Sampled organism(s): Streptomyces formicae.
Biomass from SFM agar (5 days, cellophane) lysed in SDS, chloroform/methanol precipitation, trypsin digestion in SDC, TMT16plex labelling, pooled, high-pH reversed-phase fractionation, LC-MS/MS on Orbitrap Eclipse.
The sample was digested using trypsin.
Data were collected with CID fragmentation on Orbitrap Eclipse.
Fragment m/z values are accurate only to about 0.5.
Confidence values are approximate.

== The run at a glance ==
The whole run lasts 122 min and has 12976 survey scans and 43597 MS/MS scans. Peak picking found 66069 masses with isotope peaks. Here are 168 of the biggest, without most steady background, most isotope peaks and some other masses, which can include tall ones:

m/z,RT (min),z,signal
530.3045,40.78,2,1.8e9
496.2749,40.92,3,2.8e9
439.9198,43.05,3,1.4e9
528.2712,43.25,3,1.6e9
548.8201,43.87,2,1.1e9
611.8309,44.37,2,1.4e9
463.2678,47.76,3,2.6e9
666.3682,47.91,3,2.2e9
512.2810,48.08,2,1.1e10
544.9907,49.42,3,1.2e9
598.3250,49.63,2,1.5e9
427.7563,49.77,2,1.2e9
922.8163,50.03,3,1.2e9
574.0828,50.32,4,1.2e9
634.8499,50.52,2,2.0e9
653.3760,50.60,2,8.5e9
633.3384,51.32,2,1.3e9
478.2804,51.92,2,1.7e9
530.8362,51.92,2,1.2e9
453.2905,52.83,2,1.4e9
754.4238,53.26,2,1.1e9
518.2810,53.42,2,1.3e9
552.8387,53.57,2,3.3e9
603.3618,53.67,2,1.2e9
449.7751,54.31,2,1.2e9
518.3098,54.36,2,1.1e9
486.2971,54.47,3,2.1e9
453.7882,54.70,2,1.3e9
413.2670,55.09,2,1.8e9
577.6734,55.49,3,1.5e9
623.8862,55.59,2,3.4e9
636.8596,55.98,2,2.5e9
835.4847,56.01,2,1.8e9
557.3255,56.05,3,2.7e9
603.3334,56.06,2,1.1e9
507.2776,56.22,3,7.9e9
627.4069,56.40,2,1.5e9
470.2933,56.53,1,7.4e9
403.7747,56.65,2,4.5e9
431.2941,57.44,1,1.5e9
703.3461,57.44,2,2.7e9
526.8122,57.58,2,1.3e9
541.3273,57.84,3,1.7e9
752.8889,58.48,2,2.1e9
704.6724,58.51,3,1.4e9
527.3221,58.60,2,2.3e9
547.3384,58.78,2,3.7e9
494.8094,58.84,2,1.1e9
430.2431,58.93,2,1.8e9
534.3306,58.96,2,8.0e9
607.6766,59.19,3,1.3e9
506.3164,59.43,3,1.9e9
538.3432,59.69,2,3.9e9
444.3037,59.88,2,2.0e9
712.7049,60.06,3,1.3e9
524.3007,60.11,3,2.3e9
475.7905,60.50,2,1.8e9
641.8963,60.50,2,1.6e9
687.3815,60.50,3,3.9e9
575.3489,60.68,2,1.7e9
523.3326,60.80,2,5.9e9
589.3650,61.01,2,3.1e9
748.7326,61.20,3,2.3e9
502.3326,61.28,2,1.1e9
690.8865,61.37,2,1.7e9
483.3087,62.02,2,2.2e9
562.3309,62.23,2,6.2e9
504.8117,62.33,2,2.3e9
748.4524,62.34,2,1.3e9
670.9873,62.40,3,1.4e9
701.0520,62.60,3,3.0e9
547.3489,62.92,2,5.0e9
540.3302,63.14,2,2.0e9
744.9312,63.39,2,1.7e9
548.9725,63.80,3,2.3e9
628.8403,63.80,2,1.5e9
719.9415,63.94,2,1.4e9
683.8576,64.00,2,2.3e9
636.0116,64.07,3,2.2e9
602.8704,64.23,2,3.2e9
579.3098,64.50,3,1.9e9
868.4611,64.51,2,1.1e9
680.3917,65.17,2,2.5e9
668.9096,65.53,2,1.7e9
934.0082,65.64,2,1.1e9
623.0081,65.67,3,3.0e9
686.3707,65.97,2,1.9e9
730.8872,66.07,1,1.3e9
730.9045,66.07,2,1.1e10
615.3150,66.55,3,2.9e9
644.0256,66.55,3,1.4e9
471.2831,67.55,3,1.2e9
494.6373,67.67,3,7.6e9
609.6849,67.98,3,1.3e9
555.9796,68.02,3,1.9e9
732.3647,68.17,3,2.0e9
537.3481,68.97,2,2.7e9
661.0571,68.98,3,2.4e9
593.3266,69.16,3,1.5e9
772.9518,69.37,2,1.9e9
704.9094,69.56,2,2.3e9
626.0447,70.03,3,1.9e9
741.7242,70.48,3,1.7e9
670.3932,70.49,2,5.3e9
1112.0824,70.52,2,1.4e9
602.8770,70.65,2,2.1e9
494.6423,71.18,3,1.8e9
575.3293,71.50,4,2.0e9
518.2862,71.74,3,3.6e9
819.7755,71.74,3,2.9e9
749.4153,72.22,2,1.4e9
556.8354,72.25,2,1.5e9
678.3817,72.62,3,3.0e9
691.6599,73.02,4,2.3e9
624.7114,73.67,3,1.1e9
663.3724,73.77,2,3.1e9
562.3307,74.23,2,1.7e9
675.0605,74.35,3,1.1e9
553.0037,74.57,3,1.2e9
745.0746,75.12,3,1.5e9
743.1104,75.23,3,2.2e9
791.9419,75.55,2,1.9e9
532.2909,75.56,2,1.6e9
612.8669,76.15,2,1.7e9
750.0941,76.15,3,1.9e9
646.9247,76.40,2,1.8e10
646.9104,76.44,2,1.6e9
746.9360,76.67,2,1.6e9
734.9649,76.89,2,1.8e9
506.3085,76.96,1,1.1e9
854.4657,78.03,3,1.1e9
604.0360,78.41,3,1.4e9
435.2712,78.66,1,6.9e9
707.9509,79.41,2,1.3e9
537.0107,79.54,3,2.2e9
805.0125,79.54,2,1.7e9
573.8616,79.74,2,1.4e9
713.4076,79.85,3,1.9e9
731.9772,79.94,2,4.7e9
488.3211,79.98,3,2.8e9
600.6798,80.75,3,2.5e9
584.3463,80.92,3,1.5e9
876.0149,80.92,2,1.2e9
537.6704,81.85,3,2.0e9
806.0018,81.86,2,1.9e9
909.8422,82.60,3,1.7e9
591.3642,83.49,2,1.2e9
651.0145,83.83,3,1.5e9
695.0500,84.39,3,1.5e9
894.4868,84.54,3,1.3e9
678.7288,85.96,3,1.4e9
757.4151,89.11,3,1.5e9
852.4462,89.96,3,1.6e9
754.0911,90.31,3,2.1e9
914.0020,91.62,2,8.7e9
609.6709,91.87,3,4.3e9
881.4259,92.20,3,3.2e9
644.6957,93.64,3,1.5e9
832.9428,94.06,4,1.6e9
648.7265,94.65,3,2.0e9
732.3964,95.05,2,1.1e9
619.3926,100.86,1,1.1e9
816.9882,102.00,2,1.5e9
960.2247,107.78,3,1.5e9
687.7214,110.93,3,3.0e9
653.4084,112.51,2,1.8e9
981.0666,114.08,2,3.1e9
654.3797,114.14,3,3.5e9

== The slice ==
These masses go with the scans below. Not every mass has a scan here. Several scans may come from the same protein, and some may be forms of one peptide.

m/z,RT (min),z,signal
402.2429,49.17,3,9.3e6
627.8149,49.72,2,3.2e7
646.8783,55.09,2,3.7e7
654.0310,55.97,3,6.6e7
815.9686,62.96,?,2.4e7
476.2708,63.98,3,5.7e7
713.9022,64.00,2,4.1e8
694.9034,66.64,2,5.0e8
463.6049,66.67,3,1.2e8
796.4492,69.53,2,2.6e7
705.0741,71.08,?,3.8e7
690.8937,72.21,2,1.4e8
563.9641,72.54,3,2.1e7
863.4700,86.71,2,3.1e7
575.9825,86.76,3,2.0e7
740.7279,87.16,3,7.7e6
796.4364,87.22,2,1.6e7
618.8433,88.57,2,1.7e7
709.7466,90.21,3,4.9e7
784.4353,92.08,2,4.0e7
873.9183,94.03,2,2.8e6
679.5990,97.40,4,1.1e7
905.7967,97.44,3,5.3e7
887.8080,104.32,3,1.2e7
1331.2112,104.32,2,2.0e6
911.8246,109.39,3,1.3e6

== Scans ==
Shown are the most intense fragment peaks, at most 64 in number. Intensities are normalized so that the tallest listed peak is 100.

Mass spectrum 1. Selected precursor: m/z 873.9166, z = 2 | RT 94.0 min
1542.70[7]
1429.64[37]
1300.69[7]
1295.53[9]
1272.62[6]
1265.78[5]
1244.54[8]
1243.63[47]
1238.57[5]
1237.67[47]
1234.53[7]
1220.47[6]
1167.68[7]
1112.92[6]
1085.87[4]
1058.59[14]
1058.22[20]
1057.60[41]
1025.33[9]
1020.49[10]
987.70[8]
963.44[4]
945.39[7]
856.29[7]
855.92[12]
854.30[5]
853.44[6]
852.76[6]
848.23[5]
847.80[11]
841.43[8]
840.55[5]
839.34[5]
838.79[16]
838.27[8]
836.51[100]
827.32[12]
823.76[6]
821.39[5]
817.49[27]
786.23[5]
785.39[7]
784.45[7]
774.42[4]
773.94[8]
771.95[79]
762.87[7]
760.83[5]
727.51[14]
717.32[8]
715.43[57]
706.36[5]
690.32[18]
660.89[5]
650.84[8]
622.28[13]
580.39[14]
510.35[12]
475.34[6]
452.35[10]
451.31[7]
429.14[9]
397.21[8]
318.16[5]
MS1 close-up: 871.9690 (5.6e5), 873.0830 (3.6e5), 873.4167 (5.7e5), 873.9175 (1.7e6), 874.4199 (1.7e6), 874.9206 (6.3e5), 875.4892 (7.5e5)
Fragment assignments:
318.16 → y3
690.32 → y6
963.44 → y9
1020.49 → y10
1295.53 → y12
452.35 → b1
580.39 → b2
727.51 → b3
784.45 → b4
841.43 → b5
1057.60 → b7
1243.63 → b8
1300.69 → b9
1429.64 → b10
1542.70 → b11
429.14 → y4-18
945.39 → y9-18
1272.62 → a9
1244.54 → b8 iso1
Putative peptide: [+304.2071]-FQFGGSEWGELEG
Est. probability: 99%
Source protein: Glycine--tRNA ligase (glyQS, A0A291Q815)

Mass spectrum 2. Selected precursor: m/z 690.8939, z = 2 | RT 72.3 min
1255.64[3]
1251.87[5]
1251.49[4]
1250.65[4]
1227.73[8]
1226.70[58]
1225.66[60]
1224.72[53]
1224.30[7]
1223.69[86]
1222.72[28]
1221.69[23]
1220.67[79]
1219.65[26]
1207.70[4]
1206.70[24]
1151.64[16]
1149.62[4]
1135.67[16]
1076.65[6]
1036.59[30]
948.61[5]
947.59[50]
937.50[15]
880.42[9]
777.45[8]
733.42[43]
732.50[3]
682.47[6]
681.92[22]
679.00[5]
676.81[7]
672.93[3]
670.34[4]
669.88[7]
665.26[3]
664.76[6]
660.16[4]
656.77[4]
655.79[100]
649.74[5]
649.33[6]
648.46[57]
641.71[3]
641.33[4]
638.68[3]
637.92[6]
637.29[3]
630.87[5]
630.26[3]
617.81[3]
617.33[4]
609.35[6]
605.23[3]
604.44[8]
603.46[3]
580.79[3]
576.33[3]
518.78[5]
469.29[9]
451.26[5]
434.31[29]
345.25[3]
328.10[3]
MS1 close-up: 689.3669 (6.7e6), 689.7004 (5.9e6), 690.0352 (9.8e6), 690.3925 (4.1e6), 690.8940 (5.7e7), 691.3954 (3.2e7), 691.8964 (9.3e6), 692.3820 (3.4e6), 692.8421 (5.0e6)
Fragment assignments:
345.25 → y3
648.46 → y6
777.45 → y7
947.59 → y9
434.31 → b1
604.44 → b3
733.42 → b4
880.42 → b5
937.50 → b6
1036.59 → b7
1135.67 → b8
1206.70 → b9
576.33 → a3
681.92 → precursor-18^2
649.33 → y6 iso1
948.61 → y9 iso1
1207.70 → b9 iso1
Putative peptide: [+304.2071]-EGLEFGVVAR
Est. probability: 99%
Source protein: Dihydrofolate synthase/folylpolyglutamate synthase (KY5_2728c, A0A291Q898)

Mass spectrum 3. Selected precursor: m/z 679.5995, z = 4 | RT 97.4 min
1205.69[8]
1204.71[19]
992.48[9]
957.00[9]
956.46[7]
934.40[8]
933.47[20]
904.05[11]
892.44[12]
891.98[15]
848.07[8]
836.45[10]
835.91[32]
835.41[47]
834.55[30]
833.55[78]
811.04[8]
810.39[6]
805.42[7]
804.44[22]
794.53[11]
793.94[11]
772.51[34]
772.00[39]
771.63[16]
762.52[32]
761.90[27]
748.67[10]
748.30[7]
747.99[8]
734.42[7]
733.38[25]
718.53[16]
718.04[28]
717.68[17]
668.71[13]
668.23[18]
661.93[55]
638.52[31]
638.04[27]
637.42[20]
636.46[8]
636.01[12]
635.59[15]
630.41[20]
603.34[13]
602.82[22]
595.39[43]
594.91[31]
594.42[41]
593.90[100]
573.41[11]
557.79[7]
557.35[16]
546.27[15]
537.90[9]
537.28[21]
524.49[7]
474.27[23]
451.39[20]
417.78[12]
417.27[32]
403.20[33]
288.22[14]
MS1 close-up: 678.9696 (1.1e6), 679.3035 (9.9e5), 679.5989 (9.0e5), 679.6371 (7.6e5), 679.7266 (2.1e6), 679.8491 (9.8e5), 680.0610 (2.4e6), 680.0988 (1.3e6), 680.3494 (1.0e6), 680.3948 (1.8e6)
Fragment assignments:
288.22 → y2
403.20 → y3
474.27 → y4
573.41 → y5
733.38 → y6
804.44 → y7
933.47 → y8
761.90 → b12^2
835.41 → b13^2
891.98 → b14^2
956.46 → b15^2
992.48 → b16^2
661.93 → y11^2 or b10^2
734.42 → y6 iso1
805.42 → y7 iso1
934.40 → y8 iso1
Putative peptide: [+304.2071]-SRGPYAALSDAEFIEAC[+57.0215]VADLR
Est. probability: 90%
Source protein: alanine--glyoxylate transaminase (KY5_6702, A0A291QIU6)

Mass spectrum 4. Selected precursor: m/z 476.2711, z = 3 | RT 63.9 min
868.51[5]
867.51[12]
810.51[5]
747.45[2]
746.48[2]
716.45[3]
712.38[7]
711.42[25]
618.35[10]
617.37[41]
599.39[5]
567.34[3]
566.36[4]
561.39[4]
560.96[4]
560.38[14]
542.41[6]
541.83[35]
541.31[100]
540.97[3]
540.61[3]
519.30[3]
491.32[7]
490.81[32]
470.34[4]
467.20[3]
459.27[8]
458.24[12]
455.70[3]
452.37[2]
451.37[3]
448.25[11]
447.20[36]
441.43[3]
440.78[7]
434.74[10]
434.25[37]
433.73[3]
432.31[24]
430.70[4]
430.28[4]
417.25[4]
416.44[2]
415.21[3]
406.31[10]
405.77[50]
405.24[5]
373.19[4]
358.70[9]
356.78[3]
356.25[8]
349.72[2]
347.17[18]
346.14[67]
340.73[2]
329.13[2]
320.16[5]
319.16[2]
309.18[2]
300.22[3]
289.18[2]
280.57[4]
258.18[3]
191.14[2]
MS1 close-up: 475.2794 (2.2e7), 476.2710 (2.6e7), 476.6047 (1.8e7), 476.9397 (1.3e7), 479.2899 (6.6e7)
Fragment assignments:
289.18 → y2
346.14 → y3
447.20 → y4
560.38 → y5
617.37 → y6
309.18 → y6^2
716.45 → y7
358.70 → y7^2
711.42 → b4
810.51 → b5
405.77 → b5^2
867.51 → b6
434.25 → b6^2
490.81 → b7^2
541.31 → b8^2
329.13 → y3-17
448.25 → y4 iso1
618.35 → y6 iso1
712.38 → b4 iso1
868.51 → b6 iso1
Putative peptide: [+304.2071]-SFTAVGITGNR
Est. probability: 99%
Source protein: alanine--glyoxylate transaminase (KY5_6702, A0A291QIU6)

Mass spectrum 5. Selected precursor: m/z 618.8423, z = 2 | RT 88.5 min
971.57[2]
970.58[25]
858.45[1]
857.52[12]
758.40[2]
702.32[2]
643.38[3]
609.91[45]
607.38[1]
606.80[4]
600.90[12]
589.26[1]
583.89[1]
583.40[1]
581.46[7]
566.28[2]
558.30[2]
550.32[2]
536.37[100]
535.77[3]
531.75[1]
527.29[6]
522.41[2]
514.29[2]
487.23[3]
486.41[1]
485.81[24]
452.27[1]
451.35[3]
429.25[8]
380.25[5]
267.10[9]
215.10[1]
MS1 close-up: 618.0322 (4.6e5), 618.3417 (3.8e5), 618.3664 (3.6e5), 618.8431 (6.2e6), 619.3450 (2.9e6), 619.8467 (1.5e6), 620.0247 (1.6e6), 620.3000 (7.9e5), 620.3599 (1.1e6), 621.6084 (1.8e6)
Fragment assignments:
267.10 → y2
380.25 → y3
643.38 → b4
758.40 → b5
857.52 → b6
970.58 → b7
609.91 → precursor-18^2
858.45 → b6 iso1
971.57 → b7 iso1
Putative peptide: [+304.2071]-SGPPDVLTF
Est. probability: 99%
Source protein: alanine--glyoxylate transaminase (KY5_6702, A0A291QIU6)

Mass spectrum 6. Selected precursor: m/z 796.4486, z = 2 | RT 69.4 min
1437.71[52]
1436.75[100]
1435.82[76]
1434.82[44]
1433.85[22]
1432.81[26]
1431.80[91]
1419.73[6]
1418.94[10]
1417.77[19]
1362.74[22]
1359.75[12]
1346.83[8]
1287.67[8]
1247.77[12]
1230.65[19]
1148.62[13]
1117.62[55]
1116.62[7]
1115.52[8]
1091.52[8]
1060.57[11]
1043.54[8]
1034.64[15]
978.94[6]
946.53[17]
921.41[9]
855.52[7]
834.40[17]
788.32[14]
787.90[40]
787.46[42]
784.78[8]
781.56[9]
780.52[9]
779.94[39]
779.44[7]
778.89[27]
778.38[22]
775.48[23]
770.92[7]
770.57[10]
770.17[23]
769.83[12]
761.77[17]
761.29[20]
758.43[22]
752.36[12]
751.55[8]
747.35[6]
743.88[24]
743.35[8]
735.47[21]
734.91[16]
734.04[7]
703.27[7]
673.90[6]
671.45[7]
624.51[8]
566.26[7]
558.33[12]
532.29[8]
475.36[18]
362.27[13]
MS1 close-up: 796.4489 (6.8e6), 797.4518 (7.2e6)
Fragment assignments:
558.33 → y6
671.45 → y7
758.43 → y8
946.53 → y10
1060.57 → y11
1117.62 → y12
1230.65 → y13
362.27 → b1
475.36 → b2
532.29 → b3
703.27 → b5
834.40 → b6
921.41 → b7
1034.64 → b8
1091.52 → b9
1148.62 → b10
1247.77 → b11
1346.83 → b12
1417.77 → b13
1043.54 → y11-17
787.46 → precursor-18^2
1418.94 → b13 iso1
Putative peptide: [+304.2071]-GIGNGMSIGGVVAR
Est. probability: 99%
Source protein: alanine--glyoxylate transaminase (KY5_6702, A0A291QIU6)

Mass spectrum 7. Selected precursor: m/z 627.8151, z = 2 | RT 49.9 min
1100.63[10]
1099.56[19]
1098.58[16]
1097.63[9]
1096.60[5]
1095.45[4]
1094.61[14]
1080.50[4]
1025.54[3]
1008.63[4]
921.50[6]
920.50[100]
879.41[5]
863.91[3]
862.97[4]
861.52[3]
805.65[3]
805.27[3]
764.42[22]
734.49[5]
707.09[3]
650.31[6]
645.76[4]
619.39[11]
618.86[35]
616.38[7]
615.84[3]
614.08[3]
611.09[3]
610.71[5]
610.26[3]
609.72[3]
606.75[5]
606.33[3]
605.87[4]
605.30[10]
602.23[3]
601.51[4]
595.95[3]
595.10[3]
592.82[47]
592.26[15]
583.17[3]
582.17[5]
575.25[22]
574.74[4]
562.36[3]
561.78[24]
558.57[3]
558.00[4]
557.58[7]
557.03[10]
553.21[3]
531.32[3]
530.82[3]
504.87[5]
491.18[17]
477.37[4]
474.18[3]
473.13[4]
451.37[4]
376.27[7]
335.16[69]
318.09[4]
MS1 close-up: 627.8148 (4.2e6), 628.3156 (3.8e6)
Fragment assignments:
335.16 → y2
592.26 → y5
879.41 → y7
376.27 → b1
477.37 → b2
734.49 → b4
920.50 → b6
1080.50 → b7
318.09 → y2-17
575.25 → y5-17
618.86 → precursor-18^2
921.50 → b6 iso1
Putative peptide: [+304.2071]-ATWAADC[+57.0215]R
Est. probability: 99%
Source protein: AAA+ ATPase domain-containing protein (KY5_6468c, A0A291QJ01)

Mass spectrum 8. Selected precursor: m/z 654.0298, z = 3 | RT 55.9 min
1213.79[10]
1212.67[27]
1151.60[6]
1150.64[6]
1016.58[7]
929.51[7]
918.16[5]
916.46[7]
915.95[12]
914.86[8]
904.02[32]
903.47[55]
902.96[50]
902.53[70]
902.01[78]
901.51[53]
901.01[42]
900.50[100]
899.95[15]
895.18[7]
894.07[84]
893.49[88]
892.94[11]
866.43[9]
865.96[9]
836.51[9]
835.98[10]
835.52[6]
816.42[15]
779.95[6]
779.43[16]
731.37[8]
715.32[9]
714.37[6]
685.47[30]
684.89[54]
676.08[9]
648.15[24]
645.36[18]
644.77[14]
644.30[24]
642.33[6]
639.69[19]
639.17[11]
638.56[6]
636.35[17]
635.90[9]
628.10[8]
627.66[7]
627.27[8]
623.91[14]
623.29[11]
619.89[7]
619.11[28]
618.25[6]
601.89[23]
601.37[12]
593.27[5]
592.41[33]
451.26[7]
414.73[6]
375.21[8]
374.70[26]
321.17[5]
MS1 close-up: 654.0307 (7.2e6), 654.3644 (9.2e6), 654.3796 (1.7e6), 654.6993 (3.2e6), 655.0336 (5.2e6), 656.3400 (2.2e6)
Fragment assignments:
644.30 → y6
715.32 → y7
816.42 → y8
929.51 → y9
1016.58 → y10
1212.67 → y12
684.89 → y13^2
592.41 → b3
374.70 → b4^2
623.29 → b9^2
779.43 → b13^2
835.98 → b14^2
893.49 → b15^2
627.27 → y6-17
676.08 → y13-18^2
731.37 → b4-17
648.15 → precursor-18^3
593.27 → b3 iso1
1213.79 → y12 iso1
Putative peptide: [+304.2071]-TADRPVSLTAPSGIDR
Est. probability: 99%
Source protein: NAD(+) diphosphatase (KY5_5306, A0A291QFR9)

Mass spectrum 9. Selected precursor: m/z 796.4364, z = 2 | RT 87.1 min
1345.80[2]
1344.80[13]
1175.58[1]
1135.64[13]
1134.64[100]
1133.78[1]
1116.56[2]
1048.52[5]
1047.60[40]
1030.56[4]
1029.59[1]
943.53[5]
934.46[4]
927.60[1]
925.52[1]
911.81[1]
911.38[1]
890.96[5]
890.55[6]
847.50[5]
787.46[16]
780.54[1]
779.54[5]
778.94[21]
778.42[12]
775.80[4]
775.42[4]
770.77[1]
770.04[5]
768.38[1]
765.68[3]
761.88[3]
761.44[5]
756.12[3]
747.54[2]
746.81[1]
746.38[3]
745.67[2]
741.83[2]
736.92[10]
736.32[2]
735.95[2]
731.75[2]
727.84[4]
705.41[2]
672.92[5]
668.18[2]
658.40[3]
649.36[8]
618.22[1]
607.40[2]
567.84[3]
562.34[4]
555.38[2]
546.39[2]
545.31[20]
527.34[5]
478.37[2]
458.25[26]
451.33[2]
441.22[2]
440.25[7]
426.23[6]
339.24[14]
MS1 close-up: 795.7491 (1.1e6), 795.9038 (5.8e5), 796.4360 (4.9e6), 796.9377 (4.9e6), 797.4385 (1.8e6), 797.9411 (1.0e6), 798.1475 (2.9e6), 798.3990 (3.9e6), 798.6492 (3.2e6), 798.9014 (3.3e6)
Fragment assignments:
458.25 → y4
545.31 → y5
658.40 → y6
943.53 → y9
1030.56 → y10
562.34 → b2
649.36 → b3
746.38 → b4
847.50 → b5
934.46 → b6
1047.60 → b7
1134.64 → b8
1344.80 → b10
440.25 → y4-18
527.34 → y5-18
1029.59 → b7-18
1116.56 → b8-18
787.46 → precursor-18^2
546.39 → y5 iso1
1048.52 → b7 iso1
1135.64 → b8 iso1
1345.80 → b10 iso1
Putative peptide: [+304.2071]-AWSPTSLSPLQT
Est. probability: 99%
Source protein: alanine--glyoxylate transaminase (KY5_6702, A0A291QIU6)

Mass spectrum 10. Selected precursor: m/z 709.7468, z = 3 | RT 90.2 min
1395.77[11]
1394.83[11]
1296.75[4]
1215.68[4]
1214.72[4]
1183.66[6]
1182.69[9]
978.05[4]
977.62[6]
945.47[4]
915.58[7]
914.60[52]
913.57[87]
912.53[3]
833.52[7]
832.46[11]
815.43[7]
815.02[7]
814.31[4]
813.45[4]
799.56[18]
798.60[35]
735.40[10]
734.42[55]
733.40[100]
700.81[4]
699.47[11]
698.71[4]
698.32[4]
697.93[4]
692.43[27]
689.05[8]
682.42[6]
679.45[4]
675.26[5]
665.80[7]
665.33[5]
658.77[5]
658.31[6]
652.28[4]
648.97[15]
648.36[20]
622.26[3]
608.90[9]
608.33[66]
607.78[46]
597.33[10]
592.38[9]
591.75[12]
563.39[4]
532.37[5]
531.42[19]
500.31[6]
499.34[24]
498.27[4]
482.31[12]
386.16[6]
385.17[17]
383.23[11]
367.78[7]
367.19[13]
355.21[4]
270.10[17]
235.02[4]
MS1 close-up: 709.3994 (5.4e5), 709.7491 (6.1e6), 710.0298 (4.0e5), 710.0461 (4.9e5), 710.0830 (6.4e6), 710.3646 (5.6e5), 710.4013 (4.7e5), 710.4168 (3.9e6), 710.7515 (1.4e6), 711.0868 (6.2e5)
Fragment assignments:
499.34 → y5
733.40 → y7
832.46 → y8
945.47 → y9
1214.72 → y12
608.33 → y12^2
665.33 → y13^2
531.42 → b2
699.47 → b4
798.60 → b5
913.57 → b6
1182.69 → b9
591.75 → b9^2
648.36 → b10^2
1394.83 → b11
697.93 → b11^2
815.02 → b13^2
385.17 → y4-17
482.31 → y5-17
689.05 → b11-18^2
386.16 → y4-17 iso1
500.31 → y5 iso1
532.37 → b2 iso1
734.42 → y7 iso1
799.56 → b5 iso1
833.52 → y8 iso1
914.60 → b6 iso1
1183.66 → b9 iso1
1215.68 → y12 iso1
1395.77 → b11 iso1
Putative peptide: [+304.2071]-LLPAVDPGDLVPHPAGVR
Est. probability: 90%
Source protein: L-2-hydroxyglutarate oxidase (KY5_3857, A0A291QBP2)

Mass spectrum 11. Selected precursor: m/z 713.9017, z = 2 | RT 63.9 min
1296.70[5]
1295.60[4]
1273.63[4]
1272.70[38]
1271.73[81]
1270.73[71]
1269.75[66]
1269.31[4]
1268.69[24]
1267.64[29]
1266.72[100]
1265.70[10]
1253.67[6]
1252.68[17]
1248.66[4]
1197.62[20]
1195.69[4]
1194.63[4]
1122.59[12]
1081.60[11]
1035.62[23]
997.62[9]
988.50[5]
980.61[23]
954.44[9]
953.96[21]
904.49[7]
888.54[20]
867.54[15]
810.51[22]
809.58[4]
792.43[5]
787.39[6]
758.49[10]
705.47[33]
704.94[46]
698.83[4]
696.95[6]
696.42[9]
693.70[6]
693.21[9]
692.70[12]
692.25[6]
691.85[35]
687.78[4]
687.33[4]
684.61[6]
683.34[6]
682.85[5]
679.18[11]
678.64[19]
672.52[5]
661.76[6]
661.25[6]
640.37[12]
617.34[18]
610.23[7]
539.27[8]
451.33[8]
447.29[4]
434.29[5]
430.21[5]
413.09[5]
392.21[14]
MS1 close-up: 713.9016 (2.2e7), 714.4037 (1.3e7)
The same neutral mass as scan 4, at another charge and at about the same time. Recurring here: that scan's b5, b6, y4 and y6.
Fragment assignments:
447.29 → y4
617.34 → y6
787.39 → y8
888.54 → y9
1035.62 → y10
392.21 → b1
539.27 → b2
640.37 → b3
810.51 → b5
867.54 → b6
980.61 → b7
1081.60 → b8
1252.68 → b10
430.21 → y4-17
792.43 → b5-18
683.34 → a4
704.94 → precursor-18^2
1253.67 → b10 iso1
Putative peptide: [+304.2071]-SFTAVGITGNR
Est. probability: 99%
Source protein: alanine--glyoxylate transaminase (KY5_6702, A0A291QIU6)

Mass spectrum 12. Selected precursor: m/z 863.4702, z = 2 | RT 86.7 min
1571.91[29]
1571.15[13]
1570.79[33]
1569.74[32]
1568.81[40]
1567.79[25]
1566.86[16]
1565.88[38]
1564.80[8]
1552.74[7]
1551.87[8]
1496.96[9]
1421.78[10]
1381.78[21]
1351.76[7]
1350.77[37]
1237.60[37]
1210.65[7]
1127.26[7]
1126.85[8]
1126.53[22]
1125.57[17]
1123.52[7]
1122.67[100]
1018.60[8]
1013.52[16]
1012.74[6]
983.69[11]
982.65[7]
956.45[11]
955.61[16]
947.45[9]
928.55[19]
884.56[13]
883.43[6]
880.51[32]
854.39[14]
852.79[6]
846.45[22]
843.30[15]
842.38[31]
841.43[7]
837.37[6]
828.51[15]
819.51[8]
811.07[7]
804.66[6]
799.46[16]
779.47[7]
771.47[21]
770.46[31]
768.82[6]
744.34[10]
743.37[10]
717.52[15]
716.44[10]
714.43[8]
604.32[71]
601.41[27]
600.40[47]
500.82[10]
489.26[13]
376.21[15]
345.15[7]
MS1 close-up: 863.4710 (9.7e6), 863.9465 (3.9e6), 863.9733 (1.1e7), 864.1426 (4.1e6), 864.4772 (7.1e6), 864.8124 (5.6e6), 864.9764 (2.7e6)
Fragment assignments:
345.15 → y3
779.47 → y7
880.51 → y8
1122.67 → y10
1237.60 → y11
1350.77 → y12
376.21 → b1
489.26 → b2
604.32 → b3
717.52 → b4
846.45 → b5
947.45 → b6
1018.60 → b7
1381.78 → b10
1551.87 → b12
828.51 → b5-18
854.39 → precursor-18^2
1123.52 → y10 iso1
1351.76 → y12 iso1
1552.74 → b12 iso1
Putative peptide: [+304.2071]-ALDLETAYAELGR
Est. probability: 99%
Source protein: ATPase component of ABC transporter (KY5_0005c, A0A291QNM4)

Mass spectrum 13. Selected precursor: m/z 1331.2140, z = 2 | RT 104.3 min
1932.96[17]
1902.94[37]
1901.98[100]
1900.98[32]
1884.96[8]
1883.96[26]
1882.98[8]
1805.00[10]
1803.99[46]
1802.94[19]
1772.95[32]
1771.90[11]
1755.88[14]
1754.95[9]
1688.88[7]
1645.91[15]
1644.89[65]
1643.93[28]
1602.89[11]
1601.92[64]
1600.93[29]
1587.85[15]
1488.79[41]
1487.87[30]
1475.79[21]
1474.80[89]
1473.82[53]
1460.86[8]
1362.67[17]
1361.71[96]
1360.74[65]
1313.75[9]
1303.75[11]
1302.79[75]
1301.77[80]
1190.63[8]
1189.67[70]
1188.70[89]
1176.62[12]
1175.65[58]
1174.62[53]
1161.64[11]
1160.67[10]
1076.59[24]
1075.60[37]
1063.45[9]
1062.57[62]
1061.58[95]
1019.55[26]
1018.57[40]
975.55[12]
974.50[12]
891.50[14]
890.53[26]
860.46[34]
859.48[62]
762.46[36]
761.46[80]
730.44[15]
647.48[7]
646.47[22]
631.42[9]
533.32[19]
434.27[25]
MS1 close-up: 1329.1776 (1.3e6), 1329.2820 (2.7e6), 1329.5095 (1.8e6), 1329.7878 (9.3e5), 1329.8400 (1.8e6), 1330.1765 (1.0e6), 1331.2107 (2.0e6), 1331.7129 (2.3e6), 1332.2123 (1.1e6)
Fragment assignments:
631.42 → y6
730.44 → y7
859.48 → y8
974.50 → y9
1061.58 → y10
1174.62 → y11
1360.74 → y12
1473.82 → y13
1643.93 → y15
1771.90 → y16
1900.98 → y17
434.27 → b1
533.32 → b2
646.47 → b3
761.46 → b4
890.53 → b5
1018.57 → b6
1075.60 → b7
1188.70 → b8
1301.77 → b9
1487.87 → b10
1600.93 → b11
1802.94 → b13
1754.95 → y16-17
1882.98 → y17-18
1883.96 → y17-17
1160.67 → a8
647.48 → b3 iso1
762.46 → b4 iso1
860.46 → y8 iso1
891.50 → b5 iso1
1019.55 → b6 iso1
1062.57 → y10 iso1
1076.59 → b7 iso1
1189.67 → b8 iso1
1302.79 → b9 iso1
1884.96 → y17-17 iso1
Putative peptide: [+304.2071]-EVLDEQGILWISDEVQTGLGR
Est. probability: 90%
Source protein: alanine--glyoxylate transaminase (KY5_6702, A0A291QIU6)

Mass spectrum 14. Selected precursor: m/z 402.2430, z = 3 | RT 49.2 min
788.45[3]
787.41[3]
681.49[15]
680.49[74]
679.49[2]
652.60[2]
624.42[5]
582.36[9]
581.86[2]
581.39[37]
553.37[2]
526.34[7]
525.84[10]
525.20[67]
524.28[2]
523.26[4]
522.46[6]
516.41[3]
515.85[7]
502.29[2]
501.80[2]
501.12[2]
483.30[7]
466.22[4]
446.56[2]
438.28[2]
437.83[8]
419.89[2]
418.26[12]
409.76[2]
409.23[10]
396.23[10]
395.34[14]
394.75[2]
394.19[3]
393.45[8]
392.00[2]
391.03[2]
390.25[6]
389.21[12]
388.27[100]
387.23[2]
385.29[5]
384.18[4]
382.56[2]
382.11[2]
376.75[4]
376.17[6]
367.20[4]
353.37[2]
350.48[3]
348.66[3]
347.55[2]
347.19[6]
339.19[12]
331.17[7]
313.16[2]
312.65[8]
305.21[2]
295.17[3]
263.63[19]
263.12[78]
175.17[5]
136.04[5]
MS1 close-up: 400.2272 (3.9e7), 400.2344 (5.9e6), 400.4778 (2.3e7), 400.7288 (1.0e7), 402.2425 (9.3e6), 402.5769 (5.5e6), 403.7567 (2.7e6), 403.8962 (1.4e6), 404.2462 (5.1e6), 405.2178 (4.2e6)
Fragment assignments:
175.17 → y1
331.17 → y3
388.27 → y4
525.20 → y5
263.12 → y5^2
624.42 → y6
312.65 → y6^2
787.41 → y7
394.19 → y7^2
418.26 → b1
581.39 → b2
680.49 → b3
409.23 → b4^2
437.83 → b5^2
466.22 → b6^2
515.85 → b7^2
136.04 → immonium Y
389.21 → y4 iso1
681.49 → b3 iso1
Putative peptide: [+304.2071]-LYVHGGVR
Est. probability: 99%
Source protein: alanine--glyoxylate transaminase (KY5_6702, A0A291QIU6)

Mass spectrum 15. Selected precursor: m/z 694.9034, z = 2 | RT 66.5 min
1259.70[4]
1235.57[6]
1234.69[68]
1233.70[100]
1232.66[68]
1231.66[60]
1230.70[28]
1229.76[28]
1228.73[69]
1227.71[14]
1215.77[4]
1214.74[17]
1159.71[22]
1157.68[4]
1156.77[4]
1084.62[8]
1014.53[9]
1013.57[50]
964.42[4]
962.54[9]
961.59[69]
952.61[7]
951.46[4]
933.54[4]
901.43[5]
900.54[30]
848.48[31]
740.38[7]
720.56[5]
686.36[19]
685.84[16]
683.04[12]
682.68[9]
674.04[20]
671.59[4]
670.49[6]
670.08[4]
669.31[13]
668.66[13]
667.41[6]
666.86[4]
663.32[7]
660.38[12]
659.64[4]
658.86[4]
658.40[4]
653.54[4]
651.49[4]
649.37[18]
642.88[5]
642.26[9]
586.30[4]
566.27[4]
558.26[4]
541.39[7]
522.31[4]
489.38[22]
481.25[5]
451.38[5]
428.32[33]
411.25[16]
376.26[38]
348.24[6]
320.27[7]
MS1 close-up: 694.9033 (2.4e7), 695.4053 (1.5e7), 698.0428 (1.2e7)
Fragment assignments:
428.32 → y4
541.39 → y5
669.31 → y6
740.38 → y7
900.54 → y8
1013.57 → y9
376.26 → b1
489.38 → b2
649.37 → b3
720.56 → b4
848.48 → b5
961.59 → b6
1214.74 → b9
411.25 → y4-17
651.49 → y6-18
348.24 → a1
933.54 → a6
685.84 → precursor-18^2
901.43 → y8 iso1
962.54 → b6 iso1
1014.53 → y9 iso1
1215.77 → b9 iso1
Putative peptide: [+304.2071]-AIC[+57.0215]AQLPGVR
Est. probability: 99%
Source protein: alanine--glyoxylate transaminase (KY5_6702, A0A291QIU6)

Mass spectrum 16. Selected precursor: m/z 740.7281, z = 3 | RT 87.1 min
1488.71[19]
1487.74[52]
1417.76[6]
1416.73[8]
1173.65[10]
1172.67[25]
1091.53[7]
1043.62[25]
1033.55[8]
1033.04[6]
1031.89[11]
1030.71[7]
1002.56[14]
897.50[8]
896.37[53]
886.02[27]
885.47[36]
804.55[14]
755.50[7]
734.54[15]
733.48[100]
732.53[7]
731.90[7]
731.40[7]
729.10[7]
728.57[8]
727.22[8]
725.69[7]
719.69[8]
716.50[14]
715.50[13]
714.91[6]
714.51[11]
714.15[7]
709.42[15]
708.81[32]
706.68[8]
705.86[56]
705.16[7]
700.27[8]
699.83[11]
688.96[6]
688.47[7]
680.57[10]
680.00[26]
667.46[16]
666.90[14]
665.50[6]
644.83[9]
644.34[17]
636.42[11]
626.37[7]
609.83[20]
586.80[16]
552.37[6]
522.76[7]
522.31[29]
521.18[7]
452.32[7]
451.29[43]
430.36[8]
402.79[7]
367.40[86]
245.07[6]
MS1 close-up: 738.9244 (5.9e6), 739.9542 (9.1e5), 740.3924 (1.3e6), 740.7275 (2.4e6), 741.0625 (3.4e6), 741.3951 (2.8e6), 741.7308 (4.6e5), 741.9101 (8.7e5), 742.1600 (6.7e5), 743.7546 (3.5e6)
Fragment assignments:
451.29 → y1
522.31 → y2
636.42 → y3
804.55 → y5
402.79 → y5^2
896.37 → b5
1043.62 → b6
1172.67 → b7
586.80 → b7^2
644.34 → b8^2
1416.73 → b9
708.81 → b9^2
885.47 → b13^2
699.83 → b9-18^2
367.40 → y4^2 or b4^2
715.50 → y4-18 or b4-18
716.50 → y4-17 or b4-17
733.48 → y4 or b4
1487.74 → y10 or b10
452.32 → y1 iso1
897.50 → b5 iso1
1173.65 → b7 iso1
1417.76 → b9 iso1
Putative peptide: [+304.2071]-LLDSYFEDEAPNAK[+304.2071]
Est. probability: 99%
Source protein: Glycine--tRNA ligase (glyQS, A0A291Q815)

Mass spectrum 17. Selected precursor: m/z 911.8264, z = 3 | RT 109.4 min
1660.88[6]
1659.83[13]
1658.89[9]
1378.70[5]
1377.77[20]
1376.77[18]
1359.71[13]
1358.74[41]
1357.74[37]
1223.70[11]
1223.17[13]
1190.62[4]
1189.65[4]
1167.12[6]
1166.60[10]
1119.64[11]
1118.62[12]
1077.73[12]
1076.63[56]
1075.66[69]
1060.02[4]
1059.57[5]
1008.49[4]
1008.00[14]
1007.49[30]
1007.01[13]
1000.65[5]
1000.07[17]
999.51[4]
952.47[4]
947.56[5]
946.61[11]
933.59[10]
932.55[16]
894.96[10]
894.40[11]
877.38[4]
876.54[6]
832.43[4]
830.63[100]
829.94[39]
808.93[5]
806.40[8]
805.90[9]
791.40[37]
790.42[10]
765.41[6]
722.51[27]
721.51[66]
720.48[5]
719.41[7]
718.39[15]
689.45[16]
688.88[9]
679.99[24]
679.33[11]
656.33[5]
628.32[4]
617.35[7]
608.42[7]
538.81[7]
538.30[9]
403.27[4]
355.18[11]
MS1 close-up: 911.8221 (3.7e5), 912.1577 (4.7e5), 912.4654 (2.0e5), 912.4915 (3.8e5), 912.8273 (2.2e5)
Fragment assignments:
403.27 → y3
617.35 → y5
718.39 → y6
932.55 → y8
1118.62 → y9
1189.65 → y10
1357.74 → y12
679.33 → y12^2
1658.89 → y15
829.94 → y15^2
894.40 → y16^2
1007.49 → y18^2
608.42 → b3
721.51 → b4
946.61 → b6
1075.66 → b7
538.30 → b7^2
1376.77 → b10
688.88 → b10^2
1059.57 → b17^2
1166.60 → b19^2
1358.74 → b10-18
999.51 → b16-18^2
719.41 → y6 iso1
722.51 → b4 iso1
933.59 → y8 iso1
947.56 → b6 iso1
1076.63 → b7 iso1
1377.77 → b10 iso1
Putative peptide: [+304.2071]-VGFLPQEPGFPAAWTITDVLDR
Est. probability: 99%
Source protein: ATPase component of ABC transporter (KY5_0005c, A0A291QNM4)

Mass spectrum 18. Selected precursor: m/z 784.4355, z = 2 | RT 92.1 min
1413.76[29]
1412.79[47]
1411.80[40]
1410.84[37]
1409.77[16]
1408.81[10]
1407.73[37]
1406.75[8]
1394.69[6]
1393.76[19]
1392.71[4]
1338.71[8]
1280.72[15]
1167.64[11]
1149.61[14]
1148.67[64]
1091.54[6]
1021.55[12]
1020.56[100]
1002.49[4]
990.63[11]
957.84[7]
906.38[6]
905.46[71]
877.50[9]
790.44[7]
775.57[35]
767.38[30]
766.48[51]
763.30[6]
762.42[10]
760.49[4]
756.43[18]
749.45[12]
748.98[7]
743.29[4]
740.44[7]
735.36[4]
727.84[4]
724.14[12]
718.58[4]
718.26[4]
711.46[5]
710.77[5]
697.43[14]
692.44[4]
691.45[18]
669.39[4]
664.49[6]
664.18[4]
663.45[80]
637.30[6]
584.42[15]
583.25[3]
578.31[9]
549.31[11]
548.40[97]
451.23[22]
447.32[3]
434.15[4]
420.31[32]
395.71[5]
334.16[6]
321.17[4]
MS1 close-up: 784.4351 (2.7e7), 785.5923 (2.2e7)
Fragment assignments:
548.40 → y4
663.45 → y5
877.50 → y7
990.63 → y8
1091.54 → y9
1148.67 → y10
420.31 → b1
578.31 → b3
691.45 → b4
790.44 → b5
905.46 → b6
1020.56 → b7
1167.64 → b8
1280.72 → b9
1393.76 → b10
760.49 → y6-18
1002.49 → b7-18
775.57 → precursor-18^2
549.31 → y4 iso1
692.44 → b4 iso1
906.38 → b6 iso1
1021.55 → b7 iso1
1394.69 → b10 iso1
Putative peptide: [+304.2071]-DGTLVDDFLIR
Est. probability: 99%
Source protein: L-2-hydroxyglutarate oxidase (KY5_3857, A0A291QBP2)

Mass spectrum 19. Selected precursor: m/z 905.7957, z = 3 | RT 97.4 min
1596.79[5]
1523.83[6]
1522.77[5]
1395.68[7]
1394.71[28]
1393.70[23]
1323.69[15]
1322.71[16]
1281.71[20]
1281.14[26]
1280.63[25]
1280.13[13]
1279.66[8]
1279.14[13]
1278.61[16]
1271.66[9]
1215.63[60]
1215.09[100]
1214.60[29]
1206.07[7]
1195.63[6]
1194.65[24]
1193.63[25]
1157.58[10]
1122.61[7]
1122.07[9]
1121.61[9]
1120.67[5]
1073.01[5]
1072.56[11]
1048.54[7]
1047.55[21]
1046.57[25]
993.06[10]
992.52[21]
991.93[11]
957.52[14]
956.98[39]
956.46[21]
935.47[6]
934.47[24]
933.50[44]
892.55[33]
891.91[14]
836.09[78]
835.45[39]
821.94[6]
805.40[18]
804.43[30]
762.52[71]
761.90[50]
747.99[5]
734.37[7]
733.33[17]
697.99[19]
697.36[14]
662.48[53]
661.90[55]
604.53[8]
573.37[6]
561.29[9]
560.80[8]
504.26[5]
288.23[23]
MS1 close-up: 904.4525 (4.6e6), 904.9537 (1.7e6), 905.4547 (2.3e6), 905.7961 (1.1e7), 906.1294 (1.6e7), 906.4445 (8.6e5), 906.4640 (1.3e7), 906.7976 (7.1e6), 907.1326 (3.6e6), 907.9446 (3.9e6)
The same neutral mass as scan 3, at another charge and at about the same time. Recurring here: that scan's b12^2, b13^2, b14^2, y2, y5, y6, y7 and y8.
Fragment assignments:
288.23 → y2
573.37 → y5
733.33 → y6
804.43 → y7
933.50 → y8
1046.57 → y9
1193.63 → y10
504.26 → b7^2
1120.67 → b8
560.80 → b8^2
604.53 → b9^2
1522.77 → b12
761.90 → b12^2
835.45 → b13^2
891.91 → b14^2
956.98 → b15^2
991.93 → b16^2
1121.61 → b18^2
1215.09 → b20^2
661.90 → y11^2 or b10^2
697.36 → y12^2 or b11^2
1322.71 → y11 or b10
1393.70 → y12 or b11
734.37 → y6 iso1
805.40 → y7 iso1
934.47 → y8 iso1
1047.55 → y9 iso1
1194.65 → y10 iso1
1523.83 → b12 iso1
Putative peptide: [+304.2071]-SRGPYAALSDAEFIEAC[+57.0215]VADLR
Est. probability: 99%
Source protein: alanine--glyoxylate transaminase (KY5_6702, A0A291QIU6)

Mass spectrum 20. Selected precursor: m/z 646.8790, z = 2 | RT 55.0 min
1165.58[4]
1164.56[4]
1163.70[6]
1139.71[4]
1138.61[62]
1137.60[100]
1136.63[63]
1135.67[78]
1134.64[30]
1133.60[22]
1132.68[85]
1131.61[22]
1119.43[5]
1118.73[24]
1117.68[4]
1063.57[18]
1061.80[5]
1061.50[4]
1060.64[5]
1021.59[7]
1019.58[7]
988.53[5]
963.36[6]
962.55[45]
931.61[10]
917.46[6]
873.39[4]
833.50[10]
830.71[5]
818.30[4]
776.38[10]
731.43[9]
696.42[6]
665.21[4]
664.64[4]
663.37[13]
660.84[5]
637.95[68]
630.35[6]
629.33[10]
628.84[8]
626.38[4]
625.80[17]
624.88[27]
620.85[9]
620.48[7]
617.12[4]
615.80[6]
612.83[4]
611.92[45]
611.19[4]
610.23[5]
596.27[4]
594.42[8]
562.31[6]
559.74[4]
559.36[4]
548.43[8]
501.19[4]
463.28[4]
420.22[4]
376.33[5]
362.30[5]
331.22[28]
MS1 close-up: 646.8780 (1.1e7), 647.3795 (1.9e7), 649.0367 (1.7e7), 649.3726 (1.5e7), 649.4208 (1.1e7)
Fragment assignments:
331.22 → y3
731.43 → y7
931.61 → y9
362.30 → b1
463.28 → b2
562.31 → b3
663.37 → b4
776.38 → b5
833.50 → b6
962.55 → b7
1019.58 → b8
1118.73 → b9
637.95 → precursor-18^2
963.36 → b7 iso1
Putative peptide: [+304.2071]-GTVTLGEGVR
Est. probability: 99%
Source protein: ATPase component of ABC transporter (KY5_0005c, A0A291QNM4)

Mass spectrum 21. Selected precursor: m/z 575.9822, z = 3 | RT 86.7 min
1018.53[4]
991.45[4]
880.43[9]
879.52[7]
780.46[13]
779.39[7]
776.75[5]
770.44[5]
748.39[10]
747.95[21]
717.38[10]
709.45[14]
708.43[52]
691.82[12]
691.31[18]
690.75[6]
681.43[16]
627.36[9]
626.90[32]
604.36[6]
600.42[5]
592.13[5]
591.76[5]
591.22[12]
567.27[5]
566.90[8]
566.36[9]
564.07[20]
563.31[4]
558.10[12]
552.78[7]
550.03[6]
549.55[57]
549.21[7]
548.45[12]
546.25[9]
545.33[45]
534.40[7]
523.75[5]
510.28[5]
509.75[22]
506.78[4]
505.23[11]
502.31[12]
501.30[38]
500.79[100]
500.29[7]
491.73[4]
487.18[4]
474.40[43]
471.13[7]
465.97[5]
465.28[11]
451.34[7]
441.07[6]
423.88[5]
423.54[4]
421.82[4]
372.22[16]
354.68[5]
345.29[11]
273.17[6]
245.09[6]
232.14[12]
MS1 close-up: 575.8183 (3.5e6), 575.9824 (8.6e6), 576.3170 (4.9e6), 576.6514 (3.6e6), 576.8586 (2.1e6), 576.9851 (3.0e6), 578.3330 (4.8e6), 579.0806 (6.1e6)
The same neutral mass as scan 12, in a different charge state and at about the same time. Recurring here: that scan's b3, b4, b7, y3, y7 and y8.
Fragment assignments:
232.14 → y2
345.29 → y3
545.33 → y5
273.17 → y5^2
708.43 → y6
354.68 → y6^2
779.39 → y7
880.43 → y8
505.23 → y9^2
604.36 → b3
717.38 → b4
1018.53 → b7
509.75 → b7^2
591.22 → b8^2
626.90 → b9^2
691.82 → b10^2
747.95 → b11^2
465.28 → b6-18^2
500.79 → b7-18^2
474.40 → y4 or b6^2
546.25 → y5 iso1
709.45 → y6 iso1
Putative peptide: [+304.2071]-ALDLETAYAELGR
Est. probability: 99%
Source protein: ATPase component of ABC transporter (KY5_0005c, A0A291QNM4)

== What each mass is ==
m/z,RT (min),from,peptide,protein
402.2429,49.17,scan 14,[+304.2071]-LYVHGGVR,alanine--glyoxylate transaminase (A0A291QIU6)
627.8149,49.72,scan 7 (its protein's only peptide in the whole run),[+304.2071]-ATWAADC[+57.0215]R,AAA+ ATPase domain-containing protein (A0A291QJ01) (rests on one peptide)
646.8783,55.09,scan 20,[+304.2071]-GTVTLGEGVR,ATPase component of ABC transporter (A0A291QNM4)
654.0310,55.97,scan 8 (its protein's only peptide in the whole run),[+304.2071]-TADRPVSLTAPSGIDR,NAD(+) diphosphatase (A0A291QFR9) (rests on one peptide)
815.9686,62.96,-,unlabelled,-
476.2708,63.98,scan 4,[+304.2071]-SFTAVGITGNR,alanine--glyoxylate transaminase (A0A291QIU6)
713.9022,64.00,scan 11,[+304.2071]-SFTAVGITGNR,alanine--glyoxylate transaminase (A0A291QIU6)
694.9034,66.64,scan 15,[+304.2071]-AIC[+57.0215]AQLPGVR,alanine--glyoxylate transaminase (A0A291QIU6)
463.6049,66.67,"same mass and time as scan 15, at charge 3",[+304.2071]-AIC[+57.0215]AQLPGVR,alanine--glyoxylate transaminase (A0A291QIU6)
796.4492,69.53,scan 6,[+304.2071]-GIGNGMSIGGVVAR,alanine--glyoxylate transaminase (A0A291QIU6)
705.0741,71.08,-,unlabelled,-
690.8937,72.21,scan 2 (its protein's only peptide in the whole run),[+304.2071]-EGLEFGVVAR,Dihydrofolate synthase/folylpolyglutamate synthase (A0A291Q898) (rests on one peptide)
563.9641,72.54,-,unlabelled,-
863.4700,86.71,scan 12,[+304.2071]-ALDLETAYAELGR,ATPase component of ABC transporter (A0A291QNM4)
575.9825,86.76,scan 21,[+304.2071]-ALDLETAYAELGR,ATPase component of ABC transporter (A0A291QNM4)
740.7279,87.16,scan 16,[+304.2071]-LLDSYFEDEAPNAK[+304.2071],glyQS
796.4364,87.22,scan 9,[+304.2071]-AWSPTSLSPLQT,alanine--glyoxylate transaminase (A0A291QIU6)
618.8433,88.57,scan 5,[+304.2071]-SGPPDVLTF,alanine--glyoxylate transaminase (A0A291QIU6)
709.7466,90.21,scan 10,[+304.2071]-LLPAVDPGDLVPHPAGVR,L-2-hydroxyglutarate oxidase (A0A291QBP2)
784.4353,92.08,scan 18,[+304.2071]-DGTLVDDFLIR,L-2-hydroxyglutarate oxidase (A0A291QBP2)
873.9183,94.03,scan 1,[+304.2071]-FQFGGSEWGELEG,glyQS
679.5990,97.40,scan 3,[+304.2071]-SRGPYAALSDAEFIEAC[+57.0215]VADLR,alanine--glyoxylate transaminase (A0A291QIU6)
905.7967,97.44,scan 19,[+304.2071]-SRGPYAALSDAEFIEAC[+57.0215]VADLR,alanine--glyoxylate transaminase (A0A291QIU6)
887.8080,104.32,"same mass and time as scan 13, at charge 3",[+304.2071]-EVLDEQGILWISDEVQTGLGR,alanine--glyoxylate transaminase (A0A291QIU6)
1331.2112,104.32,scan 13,[+304.2071]-EVLDEQGILWISDEVQTGLGR,alanine--glyoxylate transaminase (A0A291QIU6)
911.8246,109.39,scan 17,[+304.2071]-VGFLPQEPGFPAAWTITDVLDR,ATPase component of ABC transporter (A0A291QNM4)

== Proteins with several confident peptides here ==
- Scans 1 and 16: 2 peptides of Glycine--tRNA ligase (glyQS, A0A291Q815). These scans cover residues 272-284 and 334-347 of its 460 residues.
- Scans 3, 4, 5, 6, 9, 11, 13, 14, 15 and 19: 8 peptides of alanine--glyoxylate transaminase (KY5_6702, A0A291QIU6). These scans cover residues 139-191, 228-248, 262-270, 273-286 and 340-349 of its 429 residues.
- Scans 10 and 18: 2 peptides of L-2-hydroxyglutarate oxidase (KY5_3857, A0A291QBP2). These scans cover residues 333-350 and 357-367 of its 404 residues.
- Scans 12, 17, 20 and 21: 3 peptides of ATPase component of ABC transporter (KY5_0005c, A0A291QNM4). These scans cover residues 87-108, 436-445 and 471-483 of its 577 residues.